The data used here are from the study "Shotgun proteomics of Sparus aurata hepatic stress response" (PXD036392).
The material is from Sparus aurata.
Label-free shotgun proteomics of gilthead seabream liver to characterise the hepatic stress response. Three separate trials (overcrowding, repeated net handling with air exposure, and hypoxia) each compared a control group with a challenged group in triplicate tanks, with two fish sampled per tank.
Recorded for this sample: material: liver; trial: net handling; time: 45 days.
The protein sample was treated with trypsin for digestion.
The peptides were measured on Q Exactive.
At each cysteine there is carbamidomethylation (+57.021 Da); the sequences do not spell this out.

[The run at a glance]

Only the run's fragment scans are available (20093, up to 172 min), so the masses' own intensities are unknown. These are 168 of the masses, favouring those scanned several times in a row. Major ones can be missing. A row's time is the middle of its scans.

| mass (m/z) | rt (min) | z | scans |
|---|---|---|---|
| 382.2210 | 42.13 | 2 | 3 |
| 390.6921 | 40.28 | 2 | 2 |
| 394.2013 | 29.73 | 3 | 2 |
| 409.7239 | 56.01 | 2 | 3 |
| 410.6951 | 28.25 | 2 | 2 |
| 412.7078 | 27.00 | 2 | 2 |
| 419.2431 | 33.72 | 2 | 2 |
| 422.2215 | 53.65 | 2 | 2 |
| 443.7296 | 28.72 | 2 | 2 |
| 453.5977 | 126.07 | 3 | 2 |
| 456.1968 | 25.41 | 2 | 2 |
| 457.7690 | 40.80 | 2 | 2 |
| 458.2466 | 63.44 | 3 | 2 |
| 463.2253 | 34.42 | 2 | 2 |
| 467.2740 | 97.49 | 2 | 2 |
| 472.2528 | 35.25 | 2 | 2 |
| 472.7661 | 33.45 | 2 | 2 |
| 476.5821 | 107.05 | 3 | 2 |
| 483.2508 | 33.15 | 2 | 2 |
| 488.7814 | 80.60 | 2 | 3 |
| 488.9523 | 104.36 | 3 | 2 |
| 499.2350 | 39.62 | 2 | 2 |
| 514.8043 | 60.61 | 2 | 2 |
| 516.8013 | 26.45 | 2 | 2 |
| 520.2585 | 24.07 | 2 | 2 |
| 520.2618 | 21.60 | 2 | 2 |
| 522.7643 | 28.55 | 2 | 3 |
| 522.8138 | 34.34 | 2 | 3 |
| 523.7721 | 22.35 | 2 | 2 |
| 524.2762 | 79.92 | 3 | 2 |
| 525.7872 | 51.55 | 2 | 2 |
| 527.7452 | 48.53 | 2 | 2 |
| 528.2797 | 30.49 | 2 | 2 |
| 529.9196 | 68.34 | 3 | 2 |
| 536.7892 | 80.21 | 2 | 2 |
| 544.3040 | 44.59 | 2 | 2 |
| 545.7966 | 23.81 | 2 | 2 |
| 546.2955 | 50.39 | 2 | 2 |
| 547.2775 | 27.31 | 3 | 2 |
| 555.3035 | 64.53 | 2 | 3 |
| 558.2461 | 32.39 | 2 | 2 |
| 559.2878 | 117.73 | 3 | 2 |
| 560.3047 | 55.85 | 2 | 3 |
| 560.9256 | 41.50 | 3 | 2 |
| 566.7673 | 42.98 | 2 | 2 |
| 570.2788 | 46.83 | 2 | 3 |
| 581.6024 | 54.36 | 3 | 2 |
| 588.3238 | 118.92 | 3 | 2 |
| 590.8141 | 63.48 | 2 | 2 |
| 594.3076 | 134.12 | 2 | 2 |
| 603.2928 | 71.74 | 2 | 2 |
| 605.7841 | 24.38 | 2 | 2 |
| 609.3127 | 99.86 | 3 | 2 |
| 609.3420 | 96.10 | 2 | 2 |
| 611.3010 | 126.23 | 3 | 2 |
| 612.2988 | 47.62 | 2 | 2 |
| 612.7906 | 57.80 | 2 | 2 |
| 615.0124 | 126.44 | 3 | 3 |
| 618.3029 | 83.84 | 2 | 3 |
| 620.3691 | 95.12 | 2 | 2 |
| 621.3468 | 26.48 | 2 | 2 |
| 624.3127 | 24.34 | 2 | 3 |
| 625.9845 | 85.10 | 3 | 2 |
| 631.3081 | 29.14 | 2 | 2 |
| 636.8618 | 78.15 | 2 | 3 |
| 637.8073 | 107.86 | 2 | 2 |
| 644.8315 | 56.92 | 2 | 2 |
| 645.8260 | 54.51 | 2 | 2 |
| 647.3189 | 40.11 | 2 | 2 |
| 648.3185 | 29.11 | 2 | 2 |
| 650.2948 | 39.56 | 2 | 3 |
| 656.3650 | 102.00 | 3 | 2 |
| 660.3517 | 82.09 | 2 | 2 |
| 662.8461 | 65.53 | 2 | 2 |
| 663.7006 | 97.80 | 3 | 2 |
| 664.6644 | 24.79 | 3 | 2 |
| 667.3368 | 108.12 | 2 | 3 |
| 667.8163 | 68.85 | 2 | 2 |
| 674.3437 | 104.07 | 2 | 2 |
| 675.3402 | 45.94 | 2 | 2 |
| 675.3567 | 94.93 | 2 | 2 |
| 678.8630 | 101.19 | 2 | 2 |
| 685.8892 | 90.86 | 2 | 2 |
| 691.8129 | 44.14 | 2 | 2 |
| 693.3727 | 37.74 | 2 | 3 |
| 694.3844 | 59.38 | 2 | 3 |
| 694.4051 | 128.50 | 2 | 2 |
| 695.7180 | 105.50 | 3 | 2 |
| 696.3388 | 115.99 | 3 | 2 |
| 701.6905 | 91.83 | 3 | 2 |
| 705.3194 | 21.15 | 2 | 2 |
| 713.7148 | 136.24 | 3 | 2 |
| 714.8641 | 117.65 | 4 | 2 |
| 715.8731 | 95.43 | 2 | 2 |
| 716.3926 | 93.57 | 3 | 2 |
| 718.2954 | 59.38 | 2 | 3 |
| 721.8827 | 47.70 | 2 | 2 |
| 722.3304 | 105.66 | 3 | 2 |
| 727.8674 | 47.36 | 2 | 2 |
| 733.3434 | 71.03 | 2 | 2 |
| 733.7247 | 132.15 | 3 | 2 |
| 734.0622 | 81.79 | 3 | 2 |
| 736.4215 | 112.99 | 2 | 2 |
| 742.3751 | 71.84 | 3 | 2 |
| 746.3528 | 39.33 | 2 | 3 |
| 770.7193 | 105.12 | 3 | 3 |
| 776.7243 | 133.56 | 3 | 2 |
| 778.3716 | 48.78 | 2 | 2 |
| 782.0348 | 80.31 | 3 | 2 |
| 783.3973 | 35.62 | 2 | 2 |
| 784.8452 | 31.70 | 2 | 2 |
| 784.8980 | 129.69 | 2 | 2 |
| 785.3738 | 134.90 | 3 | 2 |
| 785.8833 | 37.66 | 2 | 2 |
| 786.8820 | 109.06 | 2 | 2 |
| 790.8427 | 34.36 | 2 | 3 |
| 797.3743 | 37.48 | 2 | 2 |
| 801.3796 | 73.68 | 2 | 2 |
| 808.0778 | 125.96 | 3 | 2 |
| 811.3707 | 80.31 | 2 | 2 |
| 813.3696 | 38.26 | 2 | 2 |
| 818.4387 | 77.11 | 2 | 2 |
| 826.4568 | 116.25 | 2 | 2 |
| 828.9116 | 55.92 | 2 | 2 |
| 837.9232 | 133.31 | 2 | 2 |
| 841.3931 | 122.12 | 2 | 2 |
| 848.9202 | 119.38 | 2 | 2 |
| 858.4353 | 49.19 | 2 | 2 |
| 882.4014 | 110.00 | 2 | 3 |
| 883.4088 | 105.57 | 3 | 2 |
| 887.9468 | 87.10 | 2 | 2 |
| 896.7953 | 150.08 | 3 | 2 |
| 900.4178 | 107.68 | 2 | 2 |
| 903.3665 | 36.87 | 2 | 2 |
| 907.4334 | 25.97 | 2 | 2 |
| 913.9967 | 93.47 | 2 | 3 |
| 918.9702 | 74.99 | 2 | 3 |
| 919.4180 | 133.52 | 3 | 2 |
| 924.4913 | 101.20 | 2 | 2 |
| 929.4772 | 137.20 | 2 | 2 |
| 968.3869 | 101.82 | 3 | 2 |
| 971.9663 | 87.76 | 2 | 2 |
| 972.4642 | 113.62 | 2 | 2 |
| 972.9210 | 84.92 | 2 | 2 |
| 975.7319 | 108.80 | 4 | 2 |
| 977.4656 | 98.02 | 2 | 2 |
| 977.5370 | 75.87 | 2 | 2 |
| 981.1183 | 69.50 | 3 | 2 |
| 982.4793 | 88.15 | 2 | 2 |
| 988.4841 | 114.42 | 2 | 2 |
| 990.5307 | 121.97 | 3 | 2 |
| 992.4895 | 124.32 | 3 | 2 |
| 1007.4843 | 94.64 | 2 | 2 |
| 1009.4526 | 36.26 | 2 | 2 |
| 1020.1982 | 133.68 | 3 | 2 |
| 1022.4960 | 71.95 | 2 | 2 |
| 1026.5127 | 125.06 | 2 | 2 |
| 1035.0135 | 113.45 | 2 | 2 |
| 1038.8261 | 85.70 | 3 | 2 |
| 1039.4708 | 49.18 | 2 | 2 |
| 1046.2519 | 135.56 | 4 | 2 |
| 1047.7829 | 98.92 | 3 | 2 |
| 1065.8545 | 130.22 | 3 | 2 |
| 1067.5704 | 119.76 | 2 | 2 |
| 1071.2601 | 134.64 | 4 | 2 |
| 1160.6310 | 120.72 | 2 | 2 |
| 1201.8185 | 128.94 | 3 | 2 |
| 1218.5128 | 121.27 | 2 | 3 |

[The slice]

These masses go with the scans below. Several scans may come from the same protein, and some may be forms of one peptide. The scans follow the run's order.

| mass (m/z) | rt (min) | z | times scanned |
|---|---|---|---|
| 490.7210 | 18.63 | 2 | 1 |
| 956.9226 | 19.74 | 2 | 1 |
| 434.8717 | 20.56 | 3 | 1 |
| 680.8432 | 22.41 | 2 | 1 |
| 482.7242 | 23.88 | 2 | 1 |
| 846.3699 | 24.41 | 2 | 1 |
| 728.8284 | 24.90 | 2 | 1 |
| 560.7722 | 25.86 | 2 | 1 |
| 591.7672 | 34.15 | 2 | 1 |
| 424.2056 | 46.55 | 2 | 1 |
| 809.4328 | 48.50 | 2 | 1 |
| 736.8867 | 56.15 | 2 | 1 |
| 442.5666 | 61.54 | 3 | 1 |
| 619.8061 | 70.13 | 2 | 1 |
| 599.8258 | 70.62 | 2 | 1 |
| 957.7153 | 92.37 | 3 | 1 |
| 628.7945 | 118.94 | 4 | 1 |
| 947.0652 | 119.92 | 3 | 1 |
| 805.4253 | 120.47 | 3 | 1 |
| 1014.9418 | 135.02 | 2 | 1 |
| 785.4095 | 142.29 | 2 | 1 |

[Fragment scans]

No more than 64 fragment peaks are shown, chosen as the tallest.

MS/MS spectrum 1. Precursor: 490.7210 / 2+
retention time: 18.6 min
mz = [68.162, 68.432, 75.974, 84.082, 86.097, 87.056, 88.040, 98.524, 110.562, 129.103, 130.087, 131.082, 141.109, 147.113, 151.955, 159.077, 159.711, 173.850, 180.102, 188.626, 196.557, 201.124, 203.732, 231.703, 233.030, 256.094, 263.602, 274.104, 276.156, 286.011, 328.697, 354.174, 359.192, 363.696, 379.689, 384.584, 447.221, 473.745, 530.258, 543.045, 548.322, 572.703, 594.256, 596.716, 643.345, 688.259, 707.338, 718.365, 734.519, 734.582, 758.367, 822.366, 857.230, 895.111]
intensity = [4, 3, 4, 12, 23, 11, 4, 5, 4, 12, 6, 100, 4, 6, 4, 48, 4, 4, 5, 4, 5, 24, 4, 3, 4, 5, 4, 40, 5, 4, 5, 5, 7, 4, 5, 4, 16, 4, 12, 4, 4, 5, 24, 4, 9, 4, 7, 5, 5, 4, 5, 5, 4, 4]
Peak annotations: 147.11 is y1 +K, 276.16 is y2 +E, 447.22 is y4 +GN, 594.26 is y5 +M(+15.99), 707.34 is y6 +I, 354.17 is y6^2, 822.37 is y7 +D, 159.08 is b2 +SA, 274.10 is b3 +D, 129.10 is y1-H2O, 130.09 is y1-NH3, 530.26 is y5-CH4SO, 643.35 is y6-CH4SO, 758.37 is y7-CH4SO, 256.09 is b3-H2O, 688.26 is b7-NH3, 131.08 is a2, 84.08 is immonium K-NH3, 86.10 is immonium L/I, 87.06 is immonium N, 88.04 is immonium D
Likeliest peptide: SADIM(+15.99)GNEK [99%]

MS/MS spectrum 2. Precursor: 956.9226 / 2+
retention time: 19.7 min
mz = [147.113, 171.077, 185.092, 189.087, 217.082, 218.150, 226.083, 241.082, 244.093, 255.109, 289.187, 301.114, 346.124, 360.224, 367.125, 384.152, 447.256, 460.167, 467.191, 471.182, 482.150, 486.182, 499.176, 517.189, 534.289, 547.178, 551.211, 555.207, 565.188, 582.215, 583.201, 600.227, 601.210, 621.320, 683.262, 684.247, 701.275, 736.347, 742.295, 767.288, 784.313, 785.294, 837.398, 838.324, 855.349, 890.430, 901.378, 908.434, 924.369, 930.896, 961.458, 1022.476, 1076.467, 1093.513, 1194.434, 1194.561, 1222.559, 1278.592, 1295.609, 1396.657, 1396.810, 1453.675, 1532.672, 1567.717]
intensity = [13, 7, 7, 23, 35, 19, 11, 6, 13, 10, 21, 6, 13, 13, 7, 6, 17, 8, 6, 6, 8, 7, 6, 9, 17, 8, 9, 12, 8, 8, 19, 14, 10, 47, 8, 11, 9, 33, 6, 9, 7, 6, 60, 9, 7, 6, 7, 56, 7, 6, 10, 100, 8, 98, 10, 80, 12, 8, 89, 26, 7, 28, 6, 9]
Peak annotations: 147.11 is y1 +K, 218.15 is y2 +A, 289.19 is y3 +A, 360.22 is y4 +A, 447.26 is y5 +S, 534.29 is y6 +S, 621.32 is y7 +S, 736.35 is y8 +D, 837.40 is y9 +T, 908.43 is y10 +A, 1022.48 is y11 +N, 1093.51 is y12 +A, 1194.56 is y13 +T, 1295.61 is y14 +T, 1396.66 is y15 +T, 1453.68 is y16 +G, 1567.72 is y17 +N, 217.08 is b2 +SE, 346.12 is b3 +E, 460.17 is b4 +N, 517.19 is b5 +G, 890.43 is y10-H2O, 1278.59 is y14-NH3, 499.18 is b5-H2O, 600.23 is b6-H2O, 601.21 is b6-NH3, 701.28 is b7-H2O, 189.09 is a2, 226.08 is internal-EN-H2O, 244.09 is internal-EN, 301.11 is internal-ENG
Likeliest peptide: SEENGTTTANATDSSSAAAK [99%]

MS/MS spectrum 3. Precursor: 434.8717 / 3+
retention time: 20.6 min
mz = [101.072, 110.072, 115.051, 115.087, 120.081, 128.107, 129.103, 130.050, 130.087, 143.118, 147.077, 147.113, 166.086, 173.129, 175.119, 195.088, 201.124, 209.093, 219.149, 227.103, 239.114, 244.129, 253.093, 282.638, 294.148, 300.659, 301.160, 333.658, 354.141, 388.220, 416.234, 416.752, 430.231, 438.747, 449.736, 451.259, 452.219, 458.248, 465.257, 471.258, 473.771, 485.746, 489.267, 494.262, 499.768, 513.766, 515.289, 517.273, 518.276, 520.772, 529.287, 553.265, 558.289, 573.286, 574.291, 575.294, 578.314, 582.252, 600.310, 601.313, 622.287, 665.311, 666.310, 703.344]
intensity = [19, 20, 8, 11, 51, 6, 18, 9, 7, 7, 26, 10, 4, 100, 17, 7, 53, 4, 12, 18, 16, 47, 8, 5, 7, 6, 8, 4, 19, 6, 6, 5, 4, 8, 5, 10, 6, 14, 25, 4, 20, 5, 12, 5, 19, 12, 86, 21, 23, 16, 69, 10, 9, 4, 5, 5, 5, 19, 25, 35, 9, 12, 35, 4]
Peak annotations: 147.11 is y1 +K, 294.15 is y2 +M(+15.99), 452.22 is y4 +GT, 553.27 is y5 +T, 582.25 is b5, 129.10 is y1-H2O, 130.09 is y1-NH3, 388.22 is y4-CH4SO, 489.27 is y5-CH4SO, 703.34 is y7-H2O, 201.12 is a2, 110.07 is immonium H
Likeliest peptide: DITHDPATGTM(+15.99)K [90%]

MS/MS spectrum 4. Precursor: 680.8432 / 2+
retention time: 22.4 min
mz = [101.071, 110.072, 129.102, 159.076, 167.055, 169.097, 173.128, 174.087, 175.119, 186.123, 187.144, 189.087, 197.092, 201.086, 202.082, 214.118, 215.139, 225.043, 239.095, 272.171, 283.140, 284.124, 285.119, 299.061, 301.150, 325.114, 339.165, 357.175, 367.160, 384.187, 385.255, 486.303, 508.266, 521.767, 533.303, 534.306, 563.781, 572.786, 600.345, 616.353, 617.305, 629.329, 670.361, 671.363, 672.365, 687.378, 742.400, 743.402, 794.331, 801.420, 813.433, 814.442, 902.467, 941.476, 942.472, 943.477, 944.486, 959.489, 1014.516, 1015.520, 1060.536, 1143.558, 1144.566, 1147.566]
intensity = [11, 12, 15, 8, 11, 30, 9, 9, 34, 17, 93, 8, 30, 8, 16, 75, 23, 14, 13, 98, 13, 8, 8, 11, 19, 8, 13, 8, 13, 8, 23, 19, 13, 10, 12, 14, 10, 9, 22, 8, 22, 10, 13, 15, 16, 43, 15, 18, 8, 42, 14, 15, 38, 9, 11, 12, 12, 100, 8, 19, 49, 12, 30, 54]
Peak annotations: 175.12 is y1 +R, 272.17 is y2 +P, 385.26 is y3 +L, 486.30 is y4 +T, 600.35 is y5 +N, 687.38 is y6 +S, 801.42 is y7 +N, 902.47 is y8 +T, 959.49 is y9 +G, 1060.54 is y10 +T, 1147.57 is y11 +S, 214.12 is b2 +VN, 301.15 is b3 +S, 941.48 is y9-H2O, 521.77 is y10-H2O^2, 197.09 is b2-NH3, 283.14 is b3-H2O, 284.12 is b3-NH3, 384.19 is b4-H2O, 186.12 is a2, 159.08 is internal-TG, 174.09 is internal-NS-CO, 187.14 is internal-TL-CO, 189.09 is internal-ST, 202.08 is internal-NS, 215.14 is internal-TL, 942.47 is y9-H2O M+1, 943.48 is y9-H2O M+2, 944.49 is y9-H2O M+3
Likeliest peptide: VNSTGTNSNTLPR [99%]

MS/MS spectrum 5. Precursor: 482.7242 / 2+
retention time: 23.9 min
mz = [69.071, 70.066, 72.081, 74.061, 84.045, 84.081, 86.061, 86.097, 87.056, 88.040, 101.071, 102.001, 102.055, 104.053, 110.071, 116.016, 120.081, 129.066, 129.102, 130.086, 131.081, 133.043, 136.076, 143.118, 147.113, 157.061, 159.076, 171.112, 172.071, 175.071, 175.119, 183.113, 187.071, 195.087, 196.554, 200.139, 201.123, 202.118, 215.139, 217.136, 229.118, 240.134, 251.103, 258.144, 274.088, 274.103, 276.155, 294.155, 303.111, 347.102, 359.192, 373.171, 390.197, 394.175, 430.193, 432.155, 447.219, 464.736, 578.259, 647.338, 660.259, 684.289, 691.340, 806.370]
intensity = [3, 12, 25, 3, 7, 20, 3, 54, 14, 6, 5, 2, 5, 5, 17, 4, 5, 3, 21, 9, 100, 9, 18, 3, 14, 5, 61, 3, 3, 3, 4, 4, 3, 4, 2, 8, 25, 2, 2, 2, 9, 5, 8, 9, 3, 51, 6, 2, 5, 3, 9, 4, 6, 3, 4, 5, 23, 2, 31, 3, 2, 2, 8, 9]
Relative to scan 1, the neutral mass is about 15.99 Da lighter. Recurring here: that scan's b2, b3, y1, y2 and y4. Moved by the same mass: scan 1's y5 to 578.26, y6 to 691.34, y7 to 806.37.
Peak annotations: 147.11 is y1 +K, 276.16 is y2 +E, 390.20 is y3 +N, 447.22 is y4 +G, 578.26 is y5 +M, 691.34 is y6 +I, 806.37 is y7 +D, 159.08 is b2 +SA, 274.10 is b3 +D, 129.10 is y1-H2O, 130.09 is y1-NH3, 258.14 is y2-H2O, 373.17 is y3-NH3, 430.19 is y4-NH3, 131.08 is a2, 172.07 is internal-GN, 187.07 is internal-AD, 201.12 is internal-DI-CO, 229.12 is internal-DI, 303.11 is internal-MGN, 432.16 is internal-MGNE, 84.05 is immonium E-H2O, 84.08 is immonium K-NH3, 86.10 is immonium L/I, 87.06 is immonium N, 88.04 is immonium D, 102.06 is immonium E, 104.05 is immonium M
Likeliest peptide: SADIMGNEK [99%]

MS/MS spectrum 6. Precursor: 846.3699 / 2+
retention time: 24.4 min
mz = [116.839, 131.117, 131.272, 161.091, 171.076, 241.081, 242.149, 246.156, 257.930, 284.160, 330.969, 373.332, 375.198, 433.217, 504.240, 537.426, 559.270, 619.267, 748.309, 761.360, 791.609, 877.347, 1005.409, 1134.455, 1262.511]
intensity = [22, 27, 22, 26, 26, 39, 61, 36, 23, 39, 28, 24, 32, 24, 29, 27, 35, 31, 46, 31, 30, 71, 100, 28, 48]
Peak annotations: 246.16 is y2 +AR, 375.20 is y3 +E, 504.24 is y4 +E, 619.27 is y5 +D, 748.31 is y6 +E, 877.35 is y7 +E, 1005.41 is y8 +Q, 1262.51 is y10 +EQ, 559.27 is b5, 171.08 is b2-H2O, 284.16 is b3-H2O, 161.09 is a2, 242.15 is internal-LQ
Likeliest peptide: STLQEQQEEDEEAR [99%]

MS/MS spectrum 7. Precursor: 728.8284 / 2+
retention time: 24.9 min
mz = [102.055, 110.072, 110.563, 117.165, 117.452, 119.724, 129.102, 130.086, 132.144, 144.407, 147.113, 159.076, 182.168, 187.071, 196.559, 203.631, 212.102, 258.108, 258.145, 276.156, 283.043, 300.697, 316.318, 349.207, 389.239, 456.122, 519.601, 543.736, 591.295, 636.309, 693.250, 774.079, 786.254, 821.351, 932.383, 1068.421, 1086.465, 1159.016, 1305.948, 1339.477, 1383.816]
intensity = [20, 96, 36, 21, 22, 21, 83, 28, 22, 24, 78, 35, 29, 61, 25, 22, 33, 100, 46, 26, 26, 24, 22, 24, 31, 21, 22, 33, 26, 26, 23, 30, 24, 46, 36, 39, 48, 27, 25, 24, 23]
Peak annotations: 147.11 is y1 +K, 276.16 is y2 +E, 389.24 is y3 +L, 591.30 is y5 +SD, 821.35 is y7 +DD, 1086.47 is y9 +HQ, 543.74 is y9^2, 187.07 is b2 +DA, 258.11 is b3 +A, 636.31 is b6 +LHQ, 1068.42 is b10, 129.10 is y1-H2O, 130.09 is y1-NH3, 258.15 is y2-H2O, 932.38 is y8-NH3, 159.08 is a2, 102.06 is immonium E, 110.07 is immonium H
Likeliest peptide: DAALHQDDSDLEK [99%]

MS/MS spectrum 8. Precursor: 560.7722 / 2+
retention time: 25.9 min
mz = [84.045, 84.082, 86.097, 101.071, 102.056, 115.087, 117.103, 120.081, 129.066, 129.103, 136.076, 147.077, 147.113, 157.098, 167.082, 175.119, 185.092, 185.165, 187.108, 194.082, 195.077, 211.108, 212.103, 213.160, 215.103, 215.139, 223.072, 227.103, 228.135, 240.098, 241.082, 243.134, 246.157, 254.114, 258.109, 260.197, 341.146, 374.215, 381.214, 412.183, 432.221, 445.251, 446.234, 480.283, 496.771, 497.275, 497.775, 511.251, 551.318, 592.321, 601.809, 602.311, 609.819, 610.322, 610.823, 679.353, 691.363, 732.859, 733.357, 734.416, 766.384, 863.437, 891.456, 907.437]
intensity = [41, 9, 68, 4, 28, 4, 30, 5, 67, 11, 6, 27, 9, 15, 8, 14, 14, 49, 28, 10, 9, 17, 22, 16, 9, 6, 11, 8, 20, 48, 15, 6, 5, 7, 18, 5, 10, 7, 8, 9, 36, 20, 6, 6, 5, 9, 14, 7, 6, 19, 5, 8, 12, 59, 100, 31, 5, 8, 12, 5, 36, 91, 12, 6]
Peak annotations: 175.12 is y1 +R, 246.16 is y2 +A, 374.22 is y3 +Q, 445.25 is y4 +A, 592.32 is y5 +F, 679.35 is y6 +S, 766.38 is y7 +S, 863.44 is y8 +P, 432.22 is y8^2, 258.11 is b2 +EQ, 240.10 is b2-H2O, 241.08 is b2-NH3, 102.06 is a1, 84.05 is immonium E-H2O, 101.07 is immonium Q, 120.08 is immonium F
Likeliest peptide: EQPSSFAQAR [99%]

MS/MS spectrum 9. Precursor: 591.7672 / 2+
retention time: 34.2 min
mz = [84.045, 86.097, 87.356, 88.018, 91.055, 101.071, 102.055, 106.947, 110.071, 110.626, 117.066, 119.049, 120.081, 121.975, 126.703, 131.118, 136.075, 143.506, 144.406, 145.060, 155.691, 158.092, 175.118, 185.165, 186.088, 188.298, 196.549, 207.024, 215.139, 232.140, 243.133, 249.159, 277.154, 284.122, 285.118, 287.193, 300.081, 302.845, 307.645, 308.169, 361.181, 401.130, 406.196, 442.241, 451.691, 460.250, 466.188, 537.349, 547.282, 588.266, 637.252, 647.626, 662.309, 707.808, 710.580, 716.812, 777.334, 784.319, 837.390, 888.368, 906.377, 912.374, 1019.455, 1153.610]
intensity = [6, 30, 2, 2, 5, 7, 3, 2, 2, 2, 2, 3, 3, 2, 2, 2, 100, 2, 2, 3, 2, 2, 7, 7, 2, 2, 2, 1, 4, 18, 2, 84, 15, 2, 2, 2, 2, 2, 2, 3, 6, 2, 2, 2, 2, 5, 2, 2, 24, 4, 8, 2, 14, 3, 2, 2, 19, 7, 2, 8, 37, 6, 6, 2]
Peak annotations: 175.12 is y1 +R, 232.14 is y2 +G, 361.18 is y3 +E, 460.25 is y4 +V, 547.28 is y5 +S, 662.31 is y6 +D, 777.33 is y7 +D, 906.38 is y8 +E, 1019.46 is y9 +L, 277.15 is b2 +YL, 406.20 is b3 +E, 158.09 is y1-NH3, 442.24 is y4-H2O, 888.37 is y8-H2O, 249.16 is a2, 215.14 is internal-LE-CO, 243.13 is internal-LE, 84.05 is immonium E-H2O, 86.10 is immonium L/I, 102.06 is immonium E, 136.08 is immonium Y
Likeliest peptide: YLEDDSVEGR [99%]

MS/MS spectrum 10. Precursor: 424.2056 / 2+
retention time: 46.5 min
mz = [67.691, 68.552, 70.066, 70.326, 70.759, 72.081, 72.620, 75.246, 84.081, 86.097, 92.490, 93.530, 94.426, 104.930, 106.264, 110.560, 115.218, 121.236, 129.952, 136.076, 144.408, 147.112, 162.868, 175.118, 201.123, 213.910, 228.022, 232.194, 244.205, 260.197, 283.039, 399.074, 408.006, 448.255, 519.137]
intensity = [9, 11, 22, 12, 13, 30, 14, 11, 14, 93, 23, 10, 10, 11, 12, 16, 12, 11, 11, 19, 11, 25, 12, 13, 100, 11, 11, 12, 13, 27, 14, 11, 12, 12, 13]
Peak annotations: no ion series assigned
Likeliest peptide: no peptide assigned

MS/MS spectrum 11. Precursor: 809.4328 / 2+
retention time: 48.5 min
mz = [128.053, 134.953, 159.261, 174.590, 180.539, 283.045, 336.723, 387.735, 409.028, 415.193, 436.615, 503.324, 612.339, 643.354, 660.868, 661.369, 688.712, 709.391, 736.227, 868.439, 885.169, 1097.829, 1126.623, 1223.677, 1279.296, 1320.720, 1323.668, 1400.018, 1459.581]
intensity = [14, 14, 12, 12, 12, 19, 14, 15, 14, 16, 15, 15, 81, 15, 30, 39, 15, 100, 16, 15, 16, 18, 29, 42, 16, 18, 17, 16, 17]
Peak annotations: 643.35 is y6, 1126.62 is y11, 1223.68 is y12 +P, 612.34 is y12^2, 1320.72 is y13 +P, 660.87 is y13^2, 709.39 is y14^2 +P, 661.37 is y13^2 M+1
Likeliest peptide: AEPPPPLTTAPAQATR [90%]

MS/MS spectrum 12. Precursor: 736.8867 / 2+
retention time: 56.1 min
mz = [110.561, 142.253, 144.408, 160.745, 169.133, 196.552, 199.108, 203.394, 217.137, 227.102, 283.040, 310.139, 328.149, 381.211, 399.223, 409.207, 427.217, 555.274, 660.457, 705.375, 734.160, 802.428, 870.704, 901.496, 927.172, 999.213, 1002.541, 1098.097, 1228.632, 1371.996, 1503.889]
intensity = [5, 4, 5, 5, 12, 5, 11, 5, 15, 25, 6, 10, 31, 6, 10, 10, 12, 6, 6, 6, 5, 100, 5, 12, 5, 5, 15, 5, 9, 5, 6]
Peak annotations: 705.38 is y7, 802.43 is y8 +P, 901.50 is y9 +V, 1002.54 is y10 +T, 1228.63 is y12 +PE, 217.14 is a2, 199.11 is internal-PE-CO, 227.10 is internal-PE, 310.14 is internal-PET-H2O, 328.15 is internal-PET, 427.22 is internal-PETV, 555.27 is internal-PAGTVE
Likeliest peptide: LMPETVPAGTVETK [90%]

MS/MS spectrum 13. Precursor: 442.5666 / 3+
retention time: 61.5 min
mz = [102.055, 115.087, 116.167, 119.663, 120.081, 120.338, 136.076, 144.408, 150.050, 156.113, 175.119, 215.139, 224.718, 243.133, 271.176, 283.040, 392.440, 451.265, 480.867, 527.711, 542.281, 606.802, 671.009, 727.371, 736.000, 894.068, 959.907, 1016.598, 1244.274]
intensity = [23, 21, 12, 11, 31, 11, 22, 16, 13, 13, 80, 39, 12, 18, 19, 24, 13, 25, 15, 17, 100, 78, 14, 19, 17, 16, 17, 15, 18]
Peak annotations: 175.12 is y1 +R, 451.27 is y3 +YL, 727.37 is y5 +FE, 542.28 is y8^2 +AER, 606.80 is y9^2 +E, 243.13 is b2 +LE, 271.18 is y2-NH3, 215.14 is a2, 102.06 is immonium E, 120.08 is immonium F, 136.08 is immonium Y
Likeliest peptide: LEAERFEYLR [99%]

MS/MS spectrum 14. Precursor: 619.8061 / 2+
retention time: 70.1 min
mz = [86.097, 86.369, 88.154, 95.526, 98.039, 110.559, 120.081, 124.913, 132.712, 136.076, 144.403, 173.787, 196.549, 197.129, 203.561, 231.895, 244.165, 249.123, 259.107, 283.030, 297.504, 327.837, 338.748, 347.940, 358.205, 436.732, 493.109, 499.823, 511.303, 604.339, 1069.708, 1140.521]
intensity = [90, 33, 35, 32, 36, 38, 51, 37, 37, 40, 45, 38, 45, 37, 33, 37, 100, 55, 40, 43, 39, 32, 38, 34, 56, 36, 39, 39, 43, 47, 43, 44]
Peak annotations: 244.17 is y2 +PK, 358.21 is y3 +N, 604.34 is y5 +FV, 259.11 is b2-H2O, 249.12 is a2, 120.08 is immonium F
Likeliest peptide: EFGATEFVNPK [90%]

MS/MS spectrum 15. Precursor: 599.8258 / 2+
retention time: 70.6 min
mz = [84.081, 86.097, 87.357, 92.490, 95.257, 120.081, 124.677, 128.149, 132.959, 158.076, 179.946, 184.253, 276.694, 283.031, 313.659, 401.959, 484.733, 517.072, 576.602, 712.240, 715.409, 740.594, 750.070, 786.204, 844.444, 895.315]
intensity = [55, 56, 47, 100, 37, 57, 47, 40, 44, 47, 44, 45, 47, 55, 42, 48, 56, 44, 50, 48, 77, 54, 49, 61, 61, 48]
Peak annotations: 715.41 is y6, 844.44 is y7 +E, 86.10 is immonium L/I
Likeliest peptide: GLSPEEALQVR [60%]; something unlisted [40%]

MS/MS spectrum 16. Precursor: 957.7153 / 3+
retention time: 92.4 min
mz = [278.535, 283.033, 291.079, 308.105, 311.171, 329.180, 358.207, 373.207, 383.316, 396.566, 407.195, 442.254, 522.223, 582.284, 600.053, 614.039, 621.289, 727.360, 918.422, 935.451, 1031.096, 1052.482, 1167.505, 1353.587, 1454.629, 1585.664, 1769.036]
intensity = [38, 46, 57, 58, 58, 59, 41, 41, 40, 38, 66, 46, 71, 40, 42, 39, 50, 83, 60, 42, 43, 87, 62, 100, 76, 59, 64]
Peak annotations: 407.20 is y3 +MEK, 522.22 is y4 +D, 621.29 is y5 +V, 935.45 is y8 +QSV, 308.11 is b2 +FC, 918.42 is y8-NH3, 311.17 is internal-IQS-H2O, 329.18 is internal-IQS
Likeliest peptide: FCPASHCCMENGPDCIQSVVDMEK [60%]; something unlisted [40%]

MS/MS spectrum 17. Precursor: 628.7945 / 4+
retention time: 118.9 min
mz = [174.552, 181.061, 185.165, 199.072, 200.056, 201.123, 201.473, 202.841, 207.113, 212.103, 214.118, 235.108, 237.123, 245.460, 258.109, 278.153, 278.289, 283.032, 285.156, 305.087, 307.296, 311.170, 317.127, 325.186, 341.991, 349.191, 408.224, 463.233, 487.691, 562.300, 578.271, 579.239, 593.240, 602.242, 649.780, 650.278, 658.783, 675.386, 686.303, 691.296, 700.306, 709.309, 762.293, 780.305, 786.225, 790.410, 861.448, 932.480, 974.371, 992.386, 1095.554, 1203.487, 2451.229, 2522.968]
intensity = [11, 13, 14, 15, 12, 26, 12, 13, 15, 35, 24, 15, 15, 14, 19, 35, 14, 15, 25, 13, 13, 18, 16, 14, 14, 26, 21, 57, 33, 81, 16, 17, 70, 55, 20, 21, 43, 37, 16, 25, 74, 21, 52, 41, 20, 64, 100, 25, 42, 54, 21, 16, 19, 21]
Peak annotations: 278.15 is y2 +MK, 349.19 is y3 +A, 463.23 is y4 +N, 562.30 is y5 +V, 675.39 is y6 +L, 790.41 is y7 +D, 861.45 is y8 +A, 932.48 is y9 +A, 1095.55 is y10 +Y, 780.31 is b7, 992.39 is b9 +PD, 1203.49 is b11 +PN, 602.24 is b11^2, 658.78 is b12^2 +L, 709.31 is b13^2 +T, 762.29 is b7-H2O, 974.37 is b9-H2O, 487.69 is b9-H2O^2, 593.24 is b11-H2O^2, 649.78 is b12-H2O^2, 650.28 is b12-NH3^2, 700.31 is b13-H2O^2, 207.11 is internal-YA-CO, 212.10 is internal-PN, 214.12 is internal-VN, 235.11 is internal-YA, 258.11 is internal-AAD, 285.16 is internal-VNA, 317.13 is internal-NAM, 325.19 is internal-PNL
Likeliest peptide: EDFGGHHPDPNLTYAADLVNAMK [99%]

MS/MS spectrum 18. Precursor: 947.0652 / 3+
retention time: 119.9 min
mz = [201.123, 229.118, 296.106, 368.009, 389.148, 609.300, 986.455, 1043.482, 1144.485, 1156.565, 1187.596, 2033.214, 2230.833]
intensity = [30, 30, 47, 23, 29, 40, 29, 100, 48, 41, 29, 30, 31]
Peak annotations: 609.30 is y5, 986.46 is y8 +TFE, 1043.48 is y9 +G, 1156.57 is y10 +I, 1144.49 is y20^2, 229.12 is b2 +VE, 389.15 is b3 +C, 201.12 is a2
Likeliest peptide: VECYDYDNDGSHDLIGTFETTMTR [90%]

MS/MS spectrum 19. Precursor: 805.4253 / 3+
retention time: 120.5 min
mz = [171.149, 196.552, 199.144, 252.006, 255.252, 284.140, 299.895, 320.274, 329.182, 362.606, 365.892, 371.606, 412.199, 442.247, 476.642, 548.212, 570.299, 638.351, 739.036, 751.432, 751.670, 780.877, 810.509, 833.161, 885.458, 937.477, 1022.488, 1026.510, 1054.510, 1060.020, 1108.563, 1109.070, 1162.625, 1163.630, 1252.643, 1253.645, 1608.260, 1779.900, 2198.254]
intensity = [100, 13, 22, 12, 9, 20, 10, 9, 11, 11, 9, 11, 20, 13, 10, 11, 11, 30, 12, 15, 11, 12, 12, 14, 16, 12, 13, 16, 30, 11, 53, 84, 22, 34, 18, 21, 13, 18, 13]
Peak annotations: 638.35 is y5, 751.43 is y6 +I, 1162.63 is y9 +PWQ, 1108.56 is y19^2, 199.14 is b2 +VV, 1252.64 is b12, 171.15 is a2, 329.18 is internal-QIS, 412.20 is internal-PWQ, 1109.07 is y19^2 M+1, 1253.65 is b12 M+1
Likeliest peptide: VVGGEVARPNSWPWQISLQYK [90%]

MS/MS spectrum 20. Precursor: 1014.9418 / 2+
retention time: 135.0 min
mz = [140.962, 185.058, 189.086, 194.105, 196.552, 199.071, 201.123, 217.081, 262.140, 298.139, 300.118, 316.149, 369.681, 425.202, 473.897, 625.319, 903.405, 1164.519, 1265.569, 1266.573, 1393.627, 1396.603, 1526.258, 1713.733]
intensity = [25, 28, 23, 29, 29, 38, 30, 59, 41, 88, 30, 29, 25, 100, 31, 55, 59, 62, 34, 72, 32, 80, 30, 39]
Peak annotations: 262.14 is y2 +DK, 425.20 is y3 +Y, 625.32 is y5 +TV, 903.41 is y7 +YD, 1164.52 is y9 +NF, 1265.57 is y10 +T, 1396.60 is y11 +M, 1713.73 is y14 +STE, 217.08 is b2 +DT, 316.15 is b3 +V, 199.07 is b2-H2O, 298.14 is b3-H2O, 189.09 is a2, 201.12 is internal-TV
Likeliest peptide: DTVSTEMTNFYDTVYDK [99%]

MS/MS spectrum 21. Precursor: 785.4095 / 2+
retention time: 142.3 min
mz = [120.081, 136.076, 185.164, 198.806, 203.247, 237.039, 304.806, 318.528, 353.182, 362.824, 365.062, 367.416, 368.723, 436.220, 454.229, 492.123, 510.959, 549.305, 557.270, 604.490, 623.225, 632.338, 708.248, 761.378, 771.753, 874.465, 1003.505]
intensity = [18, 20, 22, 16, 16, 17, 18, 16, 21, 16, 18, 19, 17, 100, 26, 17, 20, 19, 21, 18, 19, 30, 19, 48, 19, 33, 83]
Peak annotations: 632.34 is y5, 761.38 is y6 +E, 874.47 is y7 +I, 1003.51 is y8 +E, 353.18 is b3 +(-17.03)-QIQ, 454.23 is b4 +T, 436.22 is b4-H2O, 549.31 is b5-H2O
Likeliest peptide: (-17.03)-QIQTLEIELESQR [99%]

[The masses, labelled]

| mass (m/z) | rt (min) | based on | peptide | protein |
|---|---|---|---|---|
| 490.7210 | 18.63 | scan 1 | SADIM(+15.99)GNEK | Keratin 18a, tandem duplicate 1 (A0A671U6B7) (or a close relative) |
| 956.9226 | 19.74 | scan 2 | SEENGTTTANATDSSSAAAK | DDX19B |
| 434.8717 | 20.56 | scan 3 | DITHDPATGTM(+15.99)K | rbp5 |
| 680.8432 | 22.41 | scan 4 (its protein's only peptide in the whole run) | VNSTGTNSNTLPR | ppap2d (rests on one peptide) |
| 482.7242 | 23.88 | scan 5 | SADIMGNEK | Keratin 18a, tandem duplicate 1 (A0A671U6B7) (or a close relative) |
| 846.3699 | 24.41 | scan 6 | STLQEQQEEDEEAR | MYH10 |
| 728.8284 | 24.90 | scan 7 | DAALHQDDSDLEK | DYNC1I2 |
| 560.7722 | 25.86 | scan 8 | EQPSSFAQAR | SLC25A21 |
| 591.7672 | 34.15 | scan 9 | YLEDDSVEGR | CELA1 |
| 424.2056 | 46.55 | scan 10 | unknown | - |
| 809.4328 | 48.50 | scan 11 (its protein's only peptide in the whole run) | AEPPPPLTTAPAQATR | FAM162A (rests on one peptide) |
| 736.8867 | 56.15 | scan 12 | LMPETVPAGTVETK | slc25a22a |
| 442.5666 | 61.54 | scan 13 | LEAERFEYLR | SARS1 |
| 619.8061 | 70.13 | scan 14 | EFGATEFVNPK | Alcohol dehydrogenase class-3 (P79896) |
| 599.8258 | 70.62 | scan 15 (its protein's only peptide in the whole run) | GLSPEEALQVR (uncertain) | MYO1D, if the peptide is right (rests on one peptide) |
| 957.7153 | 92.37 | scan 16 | FCPASHCCMENGPDCIQSVVDMEK (uncertain) | PGPEP1, if the peptide is right |
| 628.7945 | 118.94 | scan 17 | EDFGGHHPDPNLTYAADLVNAMK | efcab7 |
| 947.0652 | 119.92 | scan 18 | VECYDYDNDGSHDLIGTFETTMTR | CPNE3 |
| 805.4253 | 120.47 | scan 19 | VVGGEVARPNSWPWQISLQYK | CELA1 |
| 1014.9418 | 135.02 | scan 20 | DTVSTEMTNFYDTVYDK | CD81 |
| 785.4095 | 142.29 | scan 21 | (-17.03)-QIQTLEIELESQR | Keratin 18a, tandem duplicate 1 (A0A671U6B7) (or a close relative) |

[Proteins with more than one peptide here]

- Scans 1, 5 and 21: 2 peptides of Keratin 18a, tandem duplicate 1 (LOC115585319, A0A671U6B7). These scans cover residues 74-82 and 303-315 of its 427 residues.
- Scans 9 and 19: 2 peptides of pancreatic elastase (CELA1, A0A671UDQ0). These scans cover residues 61-91 of its 307 residues.